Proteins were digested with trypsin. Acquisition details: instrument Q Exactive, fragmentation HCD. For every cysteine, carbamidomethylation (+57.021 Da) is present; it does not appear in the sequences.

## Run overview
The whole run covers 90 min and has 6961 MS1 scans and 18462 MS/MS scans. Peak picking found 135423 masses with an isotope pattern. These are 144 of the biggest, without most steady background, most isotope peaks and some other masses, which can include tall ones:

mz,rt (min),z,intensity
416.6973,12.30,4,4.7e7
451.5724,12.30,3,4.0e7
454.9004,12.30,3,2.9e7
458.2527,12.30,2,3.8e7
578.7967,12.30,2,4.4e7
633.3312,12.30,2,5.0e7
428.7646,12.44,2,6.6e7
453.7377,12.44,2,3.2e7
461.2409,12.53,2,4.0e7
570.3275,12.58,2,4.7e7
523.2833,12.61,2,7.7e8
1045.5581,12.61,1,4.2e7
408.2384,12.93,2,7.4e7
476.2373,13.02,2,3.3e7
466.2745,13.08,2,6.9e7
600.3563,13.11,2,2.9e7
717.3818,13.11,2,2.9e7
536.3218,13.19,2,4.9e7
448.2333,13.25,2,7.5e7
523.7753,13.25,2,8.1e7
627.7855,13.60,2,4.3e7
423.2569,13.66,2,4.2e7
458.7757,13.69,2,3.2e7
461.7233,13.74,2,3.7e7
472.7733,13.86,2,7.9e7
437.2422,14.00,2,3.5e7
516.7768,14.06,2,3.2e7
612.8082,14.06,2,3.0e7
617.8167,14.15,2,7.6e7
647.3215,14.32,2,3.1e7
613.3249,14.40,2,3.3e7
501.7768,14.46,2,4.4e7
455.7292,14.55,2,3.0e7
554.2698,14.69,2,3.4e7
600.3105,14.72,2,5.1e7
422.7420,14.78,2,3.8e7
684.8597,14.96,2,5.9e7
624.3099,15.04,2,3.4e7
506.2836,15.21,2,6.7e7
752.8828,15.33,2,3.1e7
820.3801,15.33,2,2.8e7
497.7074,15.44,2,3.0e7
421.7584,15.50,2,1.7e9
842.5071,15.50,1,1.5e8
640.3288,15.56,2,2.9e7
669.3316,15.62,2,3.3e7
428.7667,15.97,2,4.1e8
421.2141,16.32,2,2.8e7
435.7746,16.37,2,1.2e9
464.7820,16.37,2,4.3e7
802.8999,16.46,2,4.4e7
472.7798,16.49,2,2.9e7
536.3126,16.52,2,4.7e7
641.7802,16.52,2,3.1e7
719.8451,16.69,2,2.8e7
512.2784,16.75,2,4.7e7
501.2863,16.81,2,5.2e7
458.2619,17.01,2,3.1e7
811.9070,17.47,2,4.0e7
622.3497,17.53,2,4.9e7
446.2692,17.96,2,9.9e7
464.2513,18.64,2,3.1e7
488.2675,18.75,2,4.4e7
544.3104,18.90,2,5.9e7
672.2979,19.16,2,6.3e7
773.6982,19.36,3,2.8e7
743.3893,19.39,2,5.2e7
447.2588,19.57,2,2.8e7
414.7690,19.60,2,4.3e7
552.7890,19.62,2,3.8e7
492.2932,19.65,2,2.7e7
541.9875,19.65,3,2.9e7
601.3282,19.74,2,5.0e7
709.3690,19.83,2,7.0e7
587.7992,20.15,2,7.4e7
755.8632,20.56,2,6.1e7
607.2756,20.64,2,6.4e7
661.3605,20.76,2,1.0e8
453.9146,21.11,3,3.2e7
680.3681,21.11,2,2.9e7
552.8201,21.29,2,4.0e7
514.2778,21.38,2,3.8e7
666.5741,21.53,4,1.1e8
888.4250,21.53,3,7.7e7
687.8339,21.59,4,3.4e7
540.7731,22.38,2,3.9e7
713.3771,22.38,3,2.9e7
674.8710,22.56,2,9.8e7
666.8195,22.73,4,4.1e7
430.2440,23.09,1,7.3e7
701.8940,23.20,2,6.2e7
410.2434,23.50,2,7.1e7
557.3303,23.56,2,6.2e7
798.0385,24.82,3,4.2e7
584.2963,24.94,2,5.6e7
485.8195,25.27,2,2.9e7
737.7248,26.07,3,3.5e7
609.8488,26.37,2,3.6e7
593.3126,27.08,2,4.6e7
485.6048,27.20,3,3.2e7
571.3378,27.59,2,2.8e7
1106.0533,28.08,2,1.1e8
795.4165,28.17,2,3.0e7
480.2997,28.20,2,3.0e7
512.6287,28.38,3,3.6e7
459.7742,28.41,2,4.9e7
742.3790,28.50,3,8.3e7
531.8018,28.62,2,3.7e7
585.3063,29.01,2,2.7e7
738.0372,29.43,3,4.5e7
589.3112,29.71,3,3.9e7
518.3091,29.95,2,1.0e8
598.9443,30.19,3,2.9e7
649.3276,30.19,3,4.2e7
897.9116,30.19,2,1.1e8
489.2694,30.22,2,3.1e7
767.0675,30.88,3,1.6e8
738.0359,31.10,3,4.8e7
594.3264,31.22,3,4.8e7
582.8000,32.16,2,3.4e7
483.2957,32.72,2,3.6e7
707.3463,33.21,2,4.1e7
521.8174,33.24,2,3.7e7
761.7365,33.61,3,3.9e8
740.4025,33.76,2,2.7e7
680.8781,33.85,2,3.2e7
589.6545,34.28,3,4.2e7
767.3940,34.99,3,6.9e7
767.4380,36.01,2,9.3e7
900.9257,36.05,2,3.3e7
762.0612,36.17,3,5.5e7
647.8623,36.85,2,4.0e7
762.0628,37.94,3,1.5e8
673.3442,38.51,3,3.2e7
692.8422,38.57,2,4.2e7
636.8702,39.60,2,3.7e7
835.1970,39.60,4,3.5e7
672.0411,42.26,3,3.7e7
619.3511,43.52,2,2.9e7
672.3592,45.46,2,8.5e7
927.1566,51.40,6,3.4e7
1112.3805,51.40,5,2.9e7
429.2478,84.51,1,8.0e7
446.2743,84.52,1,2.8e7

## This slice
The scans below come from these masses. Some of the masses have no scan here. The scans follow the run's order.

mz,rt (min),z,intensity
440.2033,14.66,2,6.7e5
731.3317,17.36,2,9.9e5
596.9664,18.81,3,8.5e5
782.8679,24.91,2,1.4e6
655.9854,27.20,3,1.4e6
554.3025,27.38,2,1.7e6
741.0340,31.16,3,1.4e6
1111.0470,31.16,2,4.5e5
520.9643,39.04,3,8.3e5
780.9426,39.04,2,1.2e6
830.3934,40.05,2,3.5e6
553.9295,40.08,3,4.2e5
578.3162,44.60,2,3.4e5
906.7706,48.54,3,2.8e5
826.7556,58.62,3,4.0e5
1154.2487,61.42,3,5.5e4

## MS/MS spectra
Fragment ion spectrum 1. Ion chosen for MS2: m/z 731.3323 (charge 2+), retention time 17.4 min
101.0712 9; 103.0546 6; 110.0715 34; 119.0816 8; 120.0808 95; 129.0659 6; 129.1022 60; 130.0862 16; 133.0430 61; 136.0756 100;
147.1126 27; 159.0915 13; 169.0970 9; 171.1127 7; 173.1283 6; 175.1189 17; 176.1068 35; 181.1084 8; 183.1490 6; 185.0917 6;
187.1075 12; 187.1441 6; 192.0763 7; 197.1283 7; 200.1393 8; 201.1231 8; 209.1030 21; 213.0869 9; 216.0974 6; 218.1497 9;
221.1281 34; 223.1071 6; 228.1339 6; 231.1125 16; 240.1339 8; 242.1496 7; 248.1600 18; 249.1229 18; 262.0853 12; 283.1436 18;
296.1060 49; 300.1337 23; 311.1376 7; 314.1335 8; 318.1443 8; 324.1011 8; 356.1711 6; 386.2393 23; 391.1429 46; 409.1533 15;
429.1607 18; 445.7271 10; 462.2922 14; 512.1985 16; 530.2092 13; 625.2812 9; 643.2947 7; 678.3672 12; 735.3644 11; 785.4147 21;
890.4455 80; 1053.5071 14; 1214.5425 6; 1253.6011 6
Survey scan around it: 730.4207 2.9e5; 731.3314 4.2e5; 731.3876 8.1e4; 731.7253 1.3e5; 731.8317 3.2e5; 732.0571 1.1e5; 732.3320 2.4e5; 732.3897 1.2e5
Peak annotations:
m/z 147.11: y1
m/z 248.16: y2
m/z 462.29: y4
m/z 678.37: y6
m/z 890.45: y8
m/z 445.73: y8++
m/z 1053.51: y9
m/z 249.12: b2
m/z 409.15: b3
m/z 129.10: y1-H2O
m/z 130.09: y1-NH3
m/z 231.11: b2-H2O
m/z 391.14: b3-H2O
m/z 221.13: a2
m/z 185.09: int. PD-CO
m/z 213.09: int. PD
m/z 262.09: int. TC
m/z 296.11: int. CY-CO
m/z 314.13: int. PDT
m/z 324.10: int. CY
m/z 429.16: int. PDTD
m/z 530.21: int. PDTDT
m/z 643.29: int. PDTDTI
m/z 120.08: imm(F)
m/z 133.04: imm(C(cam))
m/z 136.08: imm(Y)
Likeliest peptide: FTCYPDTDTITK (confidence 99%)

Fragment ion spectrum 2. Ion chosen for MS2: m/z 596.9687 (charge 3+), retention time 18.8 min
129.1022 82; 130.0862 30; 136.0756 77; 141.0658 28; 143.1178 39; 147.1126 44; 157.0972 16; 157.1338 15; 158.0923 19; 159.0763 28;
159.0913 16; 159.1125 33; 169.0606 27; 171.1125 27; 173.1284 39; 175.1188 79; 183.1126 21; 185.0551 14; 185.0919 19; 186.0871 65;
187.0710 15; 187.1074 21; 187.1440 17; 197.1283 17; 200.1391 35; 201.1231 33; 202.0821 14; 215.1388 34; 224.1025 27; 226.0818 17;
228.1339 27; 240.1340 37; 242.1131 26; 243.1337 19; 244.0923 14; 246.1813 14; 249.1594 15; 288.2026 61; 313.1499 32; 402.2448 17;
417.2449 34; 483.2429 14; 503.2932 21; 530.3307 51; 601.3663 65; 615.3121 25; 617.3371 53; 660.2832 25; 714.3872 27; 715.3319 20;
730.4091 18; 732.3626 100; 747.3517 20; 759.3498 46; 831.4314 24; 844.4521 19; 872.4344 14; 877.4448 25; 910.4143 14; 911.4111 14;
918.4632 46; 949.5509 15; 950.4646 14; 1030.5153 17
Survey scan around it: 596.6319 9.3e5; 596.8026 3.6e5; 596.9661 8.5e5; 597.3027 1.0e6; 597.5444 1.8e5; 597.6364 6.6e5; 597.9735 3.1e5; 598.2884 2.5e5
Peak annotations:
m/z 175.12: y1
m/z 288.20: y2
m/z 417.24: y3
m/z 530.33: y4
m/z 601.37: y5
m/z 730.41: y6
m/z 844.45: y7
m/z 1030.52: y9
m/z 159.08: b2
m/z 158.09: y1-NH3
m/z 141.07: b2-H2O
m/z 240.13: b3-H2O
m/z 224.10: int. PSG-H2O
m/z 242.11: int. PSG
m/z 313.15: int. PSGA
Likeliest peptide: ASVPSGASTGENEALELR picked at isotope +1 (confidence 99%)

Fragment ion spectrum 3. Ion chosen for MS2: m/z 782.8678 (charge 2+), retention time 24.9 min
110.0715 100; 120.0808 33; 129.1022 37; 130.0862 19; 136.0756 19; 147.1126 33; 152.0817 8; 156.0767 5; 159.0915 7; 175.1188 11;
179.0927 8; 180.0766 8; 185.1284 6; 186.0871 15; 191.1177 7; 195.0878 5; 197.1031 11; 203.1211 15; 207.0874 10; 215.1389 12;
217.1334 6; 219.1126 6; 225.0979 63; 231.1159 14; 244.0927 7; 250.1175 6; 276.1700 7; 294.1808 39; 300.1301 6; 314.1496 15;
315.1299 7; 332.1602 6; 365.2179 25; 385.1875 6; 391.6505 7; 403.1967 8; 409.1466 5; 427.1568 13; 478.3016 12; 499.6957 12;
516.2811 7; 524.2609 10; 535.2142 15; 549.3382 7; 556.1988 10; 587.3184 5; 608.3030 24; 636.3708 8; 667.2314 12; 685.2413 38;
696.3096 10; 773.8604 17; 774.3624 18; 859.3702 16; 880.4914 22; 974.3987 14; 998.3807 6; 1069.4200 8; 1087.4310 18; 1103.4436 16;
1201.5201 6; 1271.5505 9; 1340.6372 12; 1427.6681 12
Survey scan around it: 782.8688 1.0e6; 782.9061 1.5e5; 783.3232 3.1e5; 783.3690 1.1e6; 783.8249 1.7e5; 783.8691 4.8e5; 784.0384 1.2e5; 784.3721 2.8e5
Peak annotations: nothing assigned
Likeliest peptide: no confident match

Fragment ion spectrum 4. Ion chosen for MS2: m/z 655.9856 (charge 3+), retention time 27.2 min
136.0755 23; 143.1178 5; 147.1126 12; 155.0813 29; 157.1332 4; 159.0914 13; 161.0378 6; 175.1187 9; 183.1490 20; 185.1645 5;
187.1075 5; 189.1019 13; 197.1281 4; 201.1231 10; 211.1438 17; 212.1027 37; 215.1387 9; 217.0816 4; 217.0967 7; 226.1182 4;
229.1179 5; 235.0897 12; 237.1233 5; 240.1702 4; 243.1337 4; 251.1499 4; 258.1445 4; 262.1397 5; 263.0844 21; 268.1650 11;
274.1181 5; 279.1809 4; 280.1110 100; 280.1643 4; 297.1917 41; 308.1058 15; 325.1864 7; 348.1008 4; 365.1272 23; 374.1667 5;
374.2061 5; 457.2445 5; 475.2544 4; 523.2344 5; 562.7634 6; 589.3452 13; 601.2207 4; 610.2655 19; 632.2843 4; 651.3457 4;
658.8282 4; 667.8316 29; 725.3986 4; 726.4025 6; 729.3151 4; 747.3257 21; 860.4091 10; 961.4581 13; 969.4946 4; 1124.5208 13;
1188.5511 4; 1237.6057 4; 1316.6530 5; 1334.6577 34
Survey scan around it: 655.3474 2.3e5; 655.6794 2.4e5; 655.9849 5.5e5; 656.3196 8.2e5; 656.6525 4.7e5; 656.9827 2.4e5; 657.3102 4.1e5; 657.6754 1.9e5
Peak annotations:
m/z 147.11: y1
m/z 262.14: y2
m/z 523.23: y5
m/z 610.27: y6
m/z 747.33: y7
m/z 374.17: y7++
m/z 860.41: y8
m/z 961.46: y9
m/z 1124.52: y10
m/z 562.76: y10++
m/z 1237.61: y11
m/z 1334.66: y12
m/z 667.83: y12++
m/z 308.11: b2
m/z 365.13: b3
m/z 632.28: b6
m/z 729.32: y7-H2O
m/z 1316.65: y12-H2O
m/z 658.83: y12-H2O++
m/z 280.11: a2
m/z 155.08: int. GP
m/z 183.15: int. LP-CO
m/z 197.13: int. TL-H2O
m/z 211.14: int. LP
m/z 212.10: int. GPG
m/z 215.14: int. TL
m/z 251.15: int. LH
m/z 268.17: int. PGL
m/z 325.19: int. GPGL
m/z 374.21: int. PLY
m/z 475.25: int. PLYT
m/z 725.40: int. PLYTLH
m/z 136.08: imm(Y)
Likeliest peptide: CFGPGLPLYTLHSSSSDK (confidence 99%)

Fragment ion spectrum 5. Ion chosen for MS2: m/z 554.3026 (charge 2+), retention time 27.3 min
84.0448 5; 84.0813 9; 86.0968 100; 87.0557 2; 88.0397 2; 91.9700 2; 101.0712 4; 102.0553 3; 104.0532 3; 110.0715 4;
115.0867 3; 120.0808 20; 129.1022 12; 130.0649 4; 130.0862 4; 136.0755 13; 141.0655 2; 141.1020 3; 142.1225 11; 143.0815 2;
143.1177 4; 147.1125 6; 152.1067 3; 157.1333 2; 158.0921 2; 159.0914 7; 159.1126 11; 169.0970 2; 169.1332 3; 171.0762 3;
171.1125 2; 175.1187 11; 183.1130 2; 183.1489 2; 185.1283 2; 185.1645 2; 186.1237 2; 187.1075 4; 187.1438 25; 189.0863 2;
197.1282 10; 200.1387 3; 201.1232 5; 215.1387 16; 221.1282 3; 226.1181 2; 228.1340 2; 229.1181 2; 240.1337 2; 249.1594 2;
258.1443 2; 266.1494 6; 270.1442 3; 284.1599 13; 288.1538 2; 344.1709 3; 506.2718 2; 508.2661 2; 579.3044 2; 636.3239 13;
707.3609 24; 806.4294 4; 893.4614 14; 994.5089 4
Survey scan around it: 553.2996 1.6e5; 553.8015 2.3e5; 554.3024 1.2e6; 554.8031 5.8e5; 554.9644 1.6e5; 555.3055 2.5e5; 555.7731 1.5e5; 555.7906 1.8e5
Peak annotations:
m/z 175.12: y1
m/z 508.27: y3
m/z 579.30: y4
m/z 636.32: y5
m/z 707.36: y6
m/z 806.43: y7
m/z 893.46: y8
m/z 994.51: y9
m/z 215.14: b2
m/z 158.09: y1-NH3
m/z 344.17: y2-NH3
m/z 197.13: b2-H2O
m/z 284.16: b3-H2O
m/z 187.14: a2
m/z 143.12: int. VA-CO
m/z 159.11: int. SV-CO
m/z 169.10: int. SV-H2O
m/z 171.08: int. TS-H2O
m/z 171.11: int. VA
m/z 187.11: int. SV
m/z 189.09: int. TS
m/z 228.13: int. VAG
m/z 240.13: int. SVA-H2O
m/z 258.14: int. SVA
m/z 270.14: int. TSV-H2O
m/z 288.15: int. TSV
m/z 86.10: imm(L/I)
m/z 120.08: imm(F)
m/z 159.09: imm(W)
Likeliest peptide: ITSVAGAFWR (confidence 99%)

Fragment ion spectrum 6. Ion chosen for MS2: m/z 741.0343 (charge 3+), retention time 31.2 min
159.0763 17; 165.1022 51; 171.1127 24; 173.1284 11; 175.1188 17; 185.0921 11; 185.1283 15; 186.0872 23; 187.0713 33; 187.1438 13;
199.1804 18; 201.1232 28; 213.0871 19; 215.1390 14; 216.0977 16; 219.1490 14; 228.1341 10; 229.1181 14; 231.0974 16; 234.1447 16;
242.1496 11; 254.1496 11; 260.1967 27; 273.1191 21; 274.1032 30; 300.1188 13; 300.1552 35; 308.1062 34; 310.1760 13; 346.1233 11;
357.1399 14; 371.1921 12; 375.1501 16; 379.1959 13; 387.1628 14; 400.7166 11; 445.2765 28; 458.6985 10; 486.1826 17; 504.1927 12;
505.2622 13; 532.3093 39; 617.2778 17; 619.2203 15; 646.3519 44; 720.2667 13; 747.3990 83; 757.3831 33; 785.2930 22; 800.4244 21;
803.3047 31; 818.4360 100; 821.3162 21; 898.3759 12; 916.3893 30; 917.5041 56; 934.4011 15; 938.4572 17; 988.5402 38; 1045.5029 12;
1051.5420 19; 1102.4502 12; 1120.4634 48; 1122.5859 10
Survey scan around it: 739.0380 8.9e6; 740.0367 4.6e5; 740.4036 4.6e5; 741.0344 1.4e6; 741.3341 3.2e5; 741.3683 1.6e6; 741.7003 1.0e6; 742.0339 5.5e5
Peak annotations:
m/z 260.20: y2
m/z 445.28: y4
m/z 532.31: y5
m/z 646.35: y6
m/z 747.40: y7
m/z 818.44: y8
m/z 917.50: y9
m/z 988.54: y10
m/z 274.10: b3
m/z 375.15: b4
m/z 504.19: b5
m/z 619.22: b6
m/z 720.27: b7
m/z 821.32: b8
m/z 934.40: b9
m/z 1120.46: b11
m/z 800.42: y8-H2O
m/z 400.72: y8-H2O++
m/z 357.14: b4-H2O
m/z 486.18: b5-H2O
m/z 803.30: b8-H2O
m/z 916.39: b9-H2O
m/z 1102.45: b11-H2O
m/z 159.08: int. GE-CO
m/z 171.11: int. AV
m/z 185.13: int. IA
m/z 186.09: int. GQ
m/z 187.07: int. GE
m/z 187.14: int. TI-CO
m/z 201.12: int. DI-CO
m/z 213.09: int. ET-H2O
m/z 215.14: int. TI
m/z 216.10: int. TN
m/z 229.12: int. DI
m/z 231.10: int. ET
m/z 242.15: int. QI
m/z 273.12: int. SGQ
m/z 300.16: int. IAD
m/z 346.12: int. TED
m/z 371.19: int. ADIA
m/z 387.16: int. NSGQ
Likeliest peptide: SGETEDTTIADIAVATNSGQIK (confidence 99%)

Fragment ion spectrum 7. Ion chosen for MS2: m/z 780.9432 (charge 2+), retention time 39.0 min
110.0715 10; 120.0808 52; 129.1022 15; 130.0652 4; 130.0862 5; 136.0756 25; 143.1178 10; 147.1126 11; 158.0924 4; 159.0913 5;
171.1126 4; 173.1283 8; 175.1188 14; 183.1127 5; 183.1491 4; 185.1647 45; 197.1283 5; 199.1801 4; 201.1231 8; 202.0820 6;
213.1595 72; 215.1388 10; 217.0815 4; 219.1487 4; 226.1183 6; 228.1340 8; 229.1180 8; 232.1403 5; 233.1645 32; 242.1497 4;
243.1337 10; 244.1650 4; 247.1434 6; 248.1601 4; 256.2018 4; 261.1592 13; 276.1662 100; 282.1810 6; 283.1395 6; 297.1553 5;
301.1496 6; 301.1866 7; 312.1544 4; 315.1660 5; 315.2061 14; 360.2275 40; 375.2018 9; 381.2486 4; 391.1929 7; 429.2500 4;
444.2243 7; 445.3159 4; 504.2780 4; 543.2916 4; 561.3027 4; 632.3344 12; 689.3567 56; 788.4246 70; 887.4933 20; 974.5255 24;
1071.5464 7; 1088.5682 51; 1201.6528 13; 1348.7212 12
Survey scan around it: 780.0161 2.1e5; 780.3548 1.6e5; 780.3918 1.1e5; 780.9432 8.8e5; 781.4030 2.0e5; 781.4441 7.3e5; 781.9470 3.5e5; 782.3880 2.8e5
Peak annotations:
m/z 175.12: y1
m/z 561.30: y5
m/z 887.49: y9
m/z 974.53: y10
m/z 1088.57: y11
m/z 1201.65: y12
m/z 1348.72: y13
m/z 213.16: b2
m/z 360.23: b3
m/z 158.09: y1-NH3
m/z 543.29: y5-H2O
m/z 1071.55: y11-NH3
m/z 185.16: a2
m/z 202.08: int. GGS
m/z 297.16: int. INS-H2O
m/z 301.15: int. VGGS
m/z 315.17: int. INS
m/z 375.20: int. FIN
m/z 120.08: imm(F)
Likeliest peptide: LVFINSIVGGSIDAR (confidence 90%) / LVFINSVIGGSIDAR (confidence 5%)
These differ by one swap of neighbours.

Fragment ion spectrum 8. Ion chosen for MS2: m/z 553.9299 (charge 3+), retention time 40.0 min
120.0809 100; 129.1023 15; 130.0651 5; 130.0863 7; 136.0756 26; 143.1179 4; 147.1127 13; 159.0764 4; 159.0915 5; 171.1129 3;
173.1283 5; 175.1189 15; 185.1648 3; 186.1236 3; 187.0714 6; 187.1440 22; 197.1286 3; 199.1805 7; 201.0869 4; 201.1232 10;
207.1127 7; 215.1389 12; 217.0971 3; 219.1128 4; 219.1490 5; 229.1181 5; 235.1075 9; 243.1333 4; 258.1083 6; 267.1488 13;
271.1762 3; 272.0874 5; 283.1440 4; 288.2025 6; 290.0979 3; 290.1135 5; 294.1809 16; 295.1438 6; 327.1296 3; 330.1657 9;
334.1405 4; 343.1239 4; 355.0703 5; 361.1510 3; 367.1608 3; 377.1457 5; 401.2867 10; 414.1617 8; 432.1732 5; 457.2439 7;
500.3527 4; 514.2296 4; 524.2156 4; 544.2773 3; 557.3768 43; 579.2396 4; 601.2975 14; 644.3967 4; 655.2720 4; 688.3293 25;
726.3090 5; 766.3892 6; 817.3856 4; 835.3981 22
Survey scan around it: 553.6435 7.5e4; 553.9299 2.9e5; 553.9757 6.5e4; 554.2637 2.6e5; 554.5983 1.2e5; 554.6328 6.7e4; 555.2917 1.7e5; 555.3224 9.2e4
Peak annotations:
m/z 147.11: y1
m/z 294.18: y2
m/z 457.24: y3
m/z 544.28: y4
m/z 601.30: y5
m/z 688.33: y6
m/z 835.40: y7
m/z 295.14: b2
m/z 655.27: b6
m/z 726.31: b7
m/z 129.10: y1-H2O
m/z 130.09: y1-NH3
m/z 817.39: y7-H2O
m/z 267.15: a2
m/z 143.12: int. AV-CO
m/z 159.08: int. DA-CO
m/z 171.11: int. AV
m/z 187.07: int. DA
m/z 207.11: int. FS-CO
m/z 217.10: int. FS-H2O
m/z 235.11: int. FS
m/z 258.11: int. DAA
m/z 272.09: int. SSD-H2O
m/z 290.10: int. SSD
m/z 120.08: imm(F)
m/z 136.08: imm(Y)
Likeliest peptide: FFSSDAAVFSGSYFK (confidence 99%)

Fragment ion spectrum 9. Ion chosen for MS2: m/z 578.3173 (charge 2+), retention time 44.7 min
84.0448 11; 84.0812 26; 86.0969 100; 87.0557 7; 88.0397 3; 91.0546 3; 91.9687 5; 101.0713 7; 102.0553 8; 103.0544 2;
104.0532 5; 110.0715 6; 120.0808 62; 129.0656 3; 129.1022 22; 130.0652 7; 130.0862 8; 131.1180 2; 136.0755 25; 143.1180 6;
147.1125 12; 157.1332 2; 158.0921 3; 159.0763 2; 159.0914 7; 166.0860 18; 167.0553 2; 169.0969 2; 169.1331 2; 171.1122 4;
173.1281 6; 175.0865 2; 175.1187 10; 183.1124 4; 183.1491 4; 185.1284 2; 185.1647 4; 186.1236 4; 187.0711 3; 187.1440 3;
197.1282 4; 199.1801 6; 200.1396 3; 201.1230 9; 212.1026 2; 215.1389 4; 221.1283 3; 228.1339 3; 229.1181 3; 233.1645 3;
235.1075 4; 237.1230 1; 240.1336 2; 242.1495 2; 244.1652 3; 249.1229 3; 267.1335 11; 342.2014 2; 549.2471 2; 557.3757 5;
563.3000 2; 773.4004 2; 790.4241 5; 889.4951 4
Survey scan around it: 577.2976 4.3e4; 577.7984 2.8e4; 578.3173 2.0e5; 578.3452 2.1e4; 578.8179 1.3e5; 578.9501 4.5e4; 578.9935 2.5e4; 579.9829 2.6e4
Peak annotations:
m/z 166.09: y1
m/z 267.13: y2
m/z 563.30: b5
m/z 790.42: b7
m/z 889.50: b8
m/z 249.12: y2-H2O
m/z 773.40: b7-NH3
m/z 143.12: int. GI-CO
m/z 171.11: int. GI
m/z 173.13: int. VT-CO
m/z 183.11: int. VT-H2O
m/z 200.14: int. IN-CO
m/z 201.12: int. VT
m/z 228.13: int. IN
m/z 84.08: imm(K-NH3)
m/z 86.10: imm(L/I)
m/z 87.06: imm(N)
m/z 104.05: imm(M)
m/z 120.08: imm(F)
Likeliest peptide: KMVFGINVTF (confidence 90%)

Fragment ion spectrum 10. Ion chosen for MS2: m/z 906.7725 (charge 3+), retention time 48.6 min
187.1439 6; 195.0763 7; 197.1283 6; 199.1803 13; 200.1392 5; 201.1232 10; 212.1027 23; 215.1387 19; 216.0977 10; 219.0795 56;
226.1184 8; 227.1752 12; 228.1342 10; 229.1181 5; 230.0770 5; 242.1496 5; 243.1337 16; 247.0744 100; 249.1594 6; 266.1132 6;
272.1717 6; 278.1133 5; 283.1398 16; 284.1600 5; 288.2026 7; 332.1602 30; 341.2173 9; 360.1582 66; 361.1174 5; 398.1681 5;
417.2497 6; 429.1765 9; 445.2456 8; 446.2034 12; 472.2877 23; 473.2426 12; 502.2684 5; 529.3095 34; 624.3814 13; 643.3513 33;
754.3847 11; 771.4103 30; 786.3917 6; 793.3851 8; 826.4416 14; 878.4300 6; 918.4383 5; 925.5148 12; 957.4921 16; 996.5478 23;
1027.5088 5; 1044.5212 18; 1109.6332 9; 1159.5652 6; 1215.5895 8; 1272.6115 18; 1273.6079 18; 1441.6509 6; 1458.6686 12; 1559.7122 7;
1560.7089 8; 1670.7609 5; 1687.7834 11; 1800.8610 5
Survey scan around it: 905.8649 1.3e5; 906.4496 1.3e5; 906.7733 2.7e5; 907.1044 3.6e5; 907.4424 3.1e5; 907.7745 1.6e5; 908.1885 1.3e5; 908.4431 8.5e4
Peak annotations:
m/z 288.20: y2
m/z 472.29: y4
m/z 529.31: y5
m/z 643.35: y6
m/z 771.41: y7
m/z 957.49: y8
m/z 1044.52: y9
m/z 1215.59: y11
m/z 1272.61: y12
m/z 1458.67: y14
m/z 1559.71: y15
m/z 1687.78: y17
m/z 1800.86: y18
m/z 247.07: b2
m/z 360.16: b3
m/z 473.24: b4
m/z 918.44: b8
m/z 228.13: y4-NH3++
m/z 754.38: y7-NH3
m/z 1441.65: y14-NH3
m/z 1670.76: y17-NH3
m/z 219.08: a2
m/z 332.16: a3
m/z 445.25: a4
m/z 199.18: int. LI-CO
m/z 201.12: int. SL
m/z 212.10: int. NP
m/z 227.18: int. LI
m/z 242.15: int. LGA
m/z 283.14: int. NPA
m/z 341.22: int. LIN
m/z 446.20: int. NPAY
m/z 502.27: int. PAYLG
m/z 1273.61: y12 isotope
m/z 1560.71: y15 isotope
Likeliest peptide: DMLINPAYLGATGEGGNSWQNGPSLR (confidence 99%)

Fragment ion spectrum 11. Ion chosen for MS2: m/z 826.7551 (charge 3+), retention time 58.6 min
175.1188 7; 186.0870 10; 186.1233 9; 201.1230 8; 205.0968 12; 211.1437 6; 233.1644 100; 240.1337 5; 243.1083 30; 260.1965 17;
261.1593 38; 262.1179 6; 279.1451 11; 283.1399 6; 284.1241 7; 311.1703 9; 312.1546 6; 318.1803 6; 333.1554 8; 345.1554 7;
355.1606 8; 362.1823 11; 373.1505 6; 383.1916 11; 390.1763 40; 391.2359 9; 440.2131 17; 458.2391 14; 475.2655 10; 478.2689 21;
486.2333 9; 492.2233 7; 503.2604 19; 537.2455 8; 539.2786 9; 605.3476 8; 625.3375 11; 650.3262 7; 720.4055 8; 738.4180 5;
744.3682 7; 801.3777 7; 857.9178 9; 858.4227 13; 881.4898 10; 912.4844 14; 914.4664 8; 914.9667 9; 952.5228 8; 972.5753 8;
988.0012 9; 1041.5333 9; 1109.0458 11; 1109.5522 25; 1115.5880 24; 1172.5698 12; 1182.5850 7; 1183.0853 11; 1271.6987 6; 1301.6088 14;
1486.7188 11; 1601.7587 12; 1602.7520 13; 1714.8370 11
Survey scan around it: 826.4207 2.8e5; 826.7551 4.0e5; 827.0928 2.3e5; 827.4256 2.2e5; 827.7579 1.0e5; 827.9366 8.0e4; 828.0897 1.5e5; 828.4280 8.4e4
Peak annotations:
m/z 260.20: y2
m/z 391.24: y3
m/z 478.27: y4
m/z 625.34: y5
m/z 738.42: y6
m/z 912.48: y8
m/z 1041.53: y9
m/z 1172.57: y10
m/z 1301.61: y11
m/z 1486.72: y13
m/z 1601.76: y14
m/z 801.38: y14++
m/z 1714.84: y15
m/z 857.92: y15++
m/z 914.47: y16++
m/z 988.00: y17++
m/z 1109.05: y20++
m/z 1182.59: y21++
m/z 261.16: b2
m/z 318.18: b3
m/z 503.26: b5
m/z 650.33: b6
m/z 720.41: y6-H2O
m/z 486.23: b5-NH3
m/z 233.16: a2
m/z 475.27: a5
m/z 186.09: int. GQ
m/z 186.12: int. GK
m/z 201.12: int. SL
m/z 205.10: int. FG
m/z 243.11: int. GGQ
m/z 262.12: int. FGG
m/z 333.16: int. GQF
m/z 390.18: int. FGGQ
m/z 858.42: y15++ isotope
m/z 914.97: y16++ isotope
m/z 1109.55: y20++ isotope
m/z 1183.09: y21++ isotope
m/z 1602.75: y14 isotope
Likeliest peptide: IFGGQFIIDGKEMESSLFSMIK picked at isotope +1 (confidence 99%)

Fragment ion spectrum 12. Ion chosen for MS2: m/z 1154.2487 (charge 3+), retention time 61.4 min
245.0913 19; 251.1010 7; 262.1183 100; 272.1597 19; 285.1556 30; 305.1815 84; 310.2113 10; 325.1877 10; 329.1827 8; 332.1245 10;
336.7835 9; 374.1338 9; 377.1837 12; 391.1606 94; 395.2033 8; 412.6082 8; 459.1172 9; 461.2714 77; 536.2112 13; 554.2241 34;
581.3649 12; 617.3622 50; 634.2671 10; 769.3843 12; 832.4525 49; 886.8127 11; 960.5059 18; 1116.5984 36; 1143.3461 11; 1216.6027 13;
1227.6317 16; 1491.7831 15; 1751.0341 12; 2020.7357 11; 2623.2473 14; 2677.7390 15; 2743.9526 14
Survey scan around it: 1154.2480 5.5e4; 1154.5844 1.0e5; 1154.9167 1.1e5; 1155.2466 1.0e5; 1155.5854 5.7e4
Peak annotations:
m/z 305.18: y3
m/z 461.27: y5
m/z 617.36: y7
m/z 832.45: y9
m/z 960.51: y10
m/z 1116.60: y12
m/z 262.12: b2
m/z 391.16: b3
m/z 554.22: b4
m/z 272.16: y6-NH3++
m/z 1227.63: y13-NH3
m/z 245.09: b2-NH3
m/z 374.13: b3-NH3
m/z 536.21: b4-H2O
m/z 251.10: int. YS
m/z 285.16: int. VQG
m/z 310.21: int. PIV
m/z 377.18: int. GTAF
m/z 581.36: int. PIVTGL
Likeliest peptide: NFEYYSEDPIVTGLIGTAFVQGVQSQGVGVSAK (confidence 90%)

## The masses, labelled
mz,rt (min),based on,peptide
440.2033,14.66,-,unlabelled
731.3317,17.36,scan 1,FTCYPDTDTITK
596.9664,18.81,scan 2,ASVPSGASTGENEALELR picked at isotope +1
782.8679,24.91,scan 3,unlabelled
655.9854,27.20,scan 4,CFGPGLPLYTLHSSSSDK
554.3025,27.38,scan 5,ITSVAGAFWR
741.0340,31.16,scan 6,SGETEDTTIADIAVATNSGQIK
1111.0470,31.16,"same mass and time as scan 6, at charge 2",SGETEDTTIADIAVATNSGQIK
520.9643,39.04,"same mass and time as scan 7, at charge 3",LVFINSIVGGSIDAR
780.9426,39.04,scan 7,LVFINSIVGGSIDAR
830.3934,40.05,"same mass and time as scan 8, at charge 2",FFSSDAAVFSGSYFK
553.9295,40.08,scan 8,FFSSDAAVFSGSYFK
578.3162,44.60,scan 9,KMVFGINVTF
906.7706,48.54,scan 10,DMLINPAYLGATGEGGNSWQNGPSLR
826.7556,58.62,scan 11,IFGGQFIIDGKEMESSLFSMIK picked at isotope +1
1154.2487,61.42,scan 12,NFEYYSEDPIVTGLIGTAFVQGVQSQGVGVSAK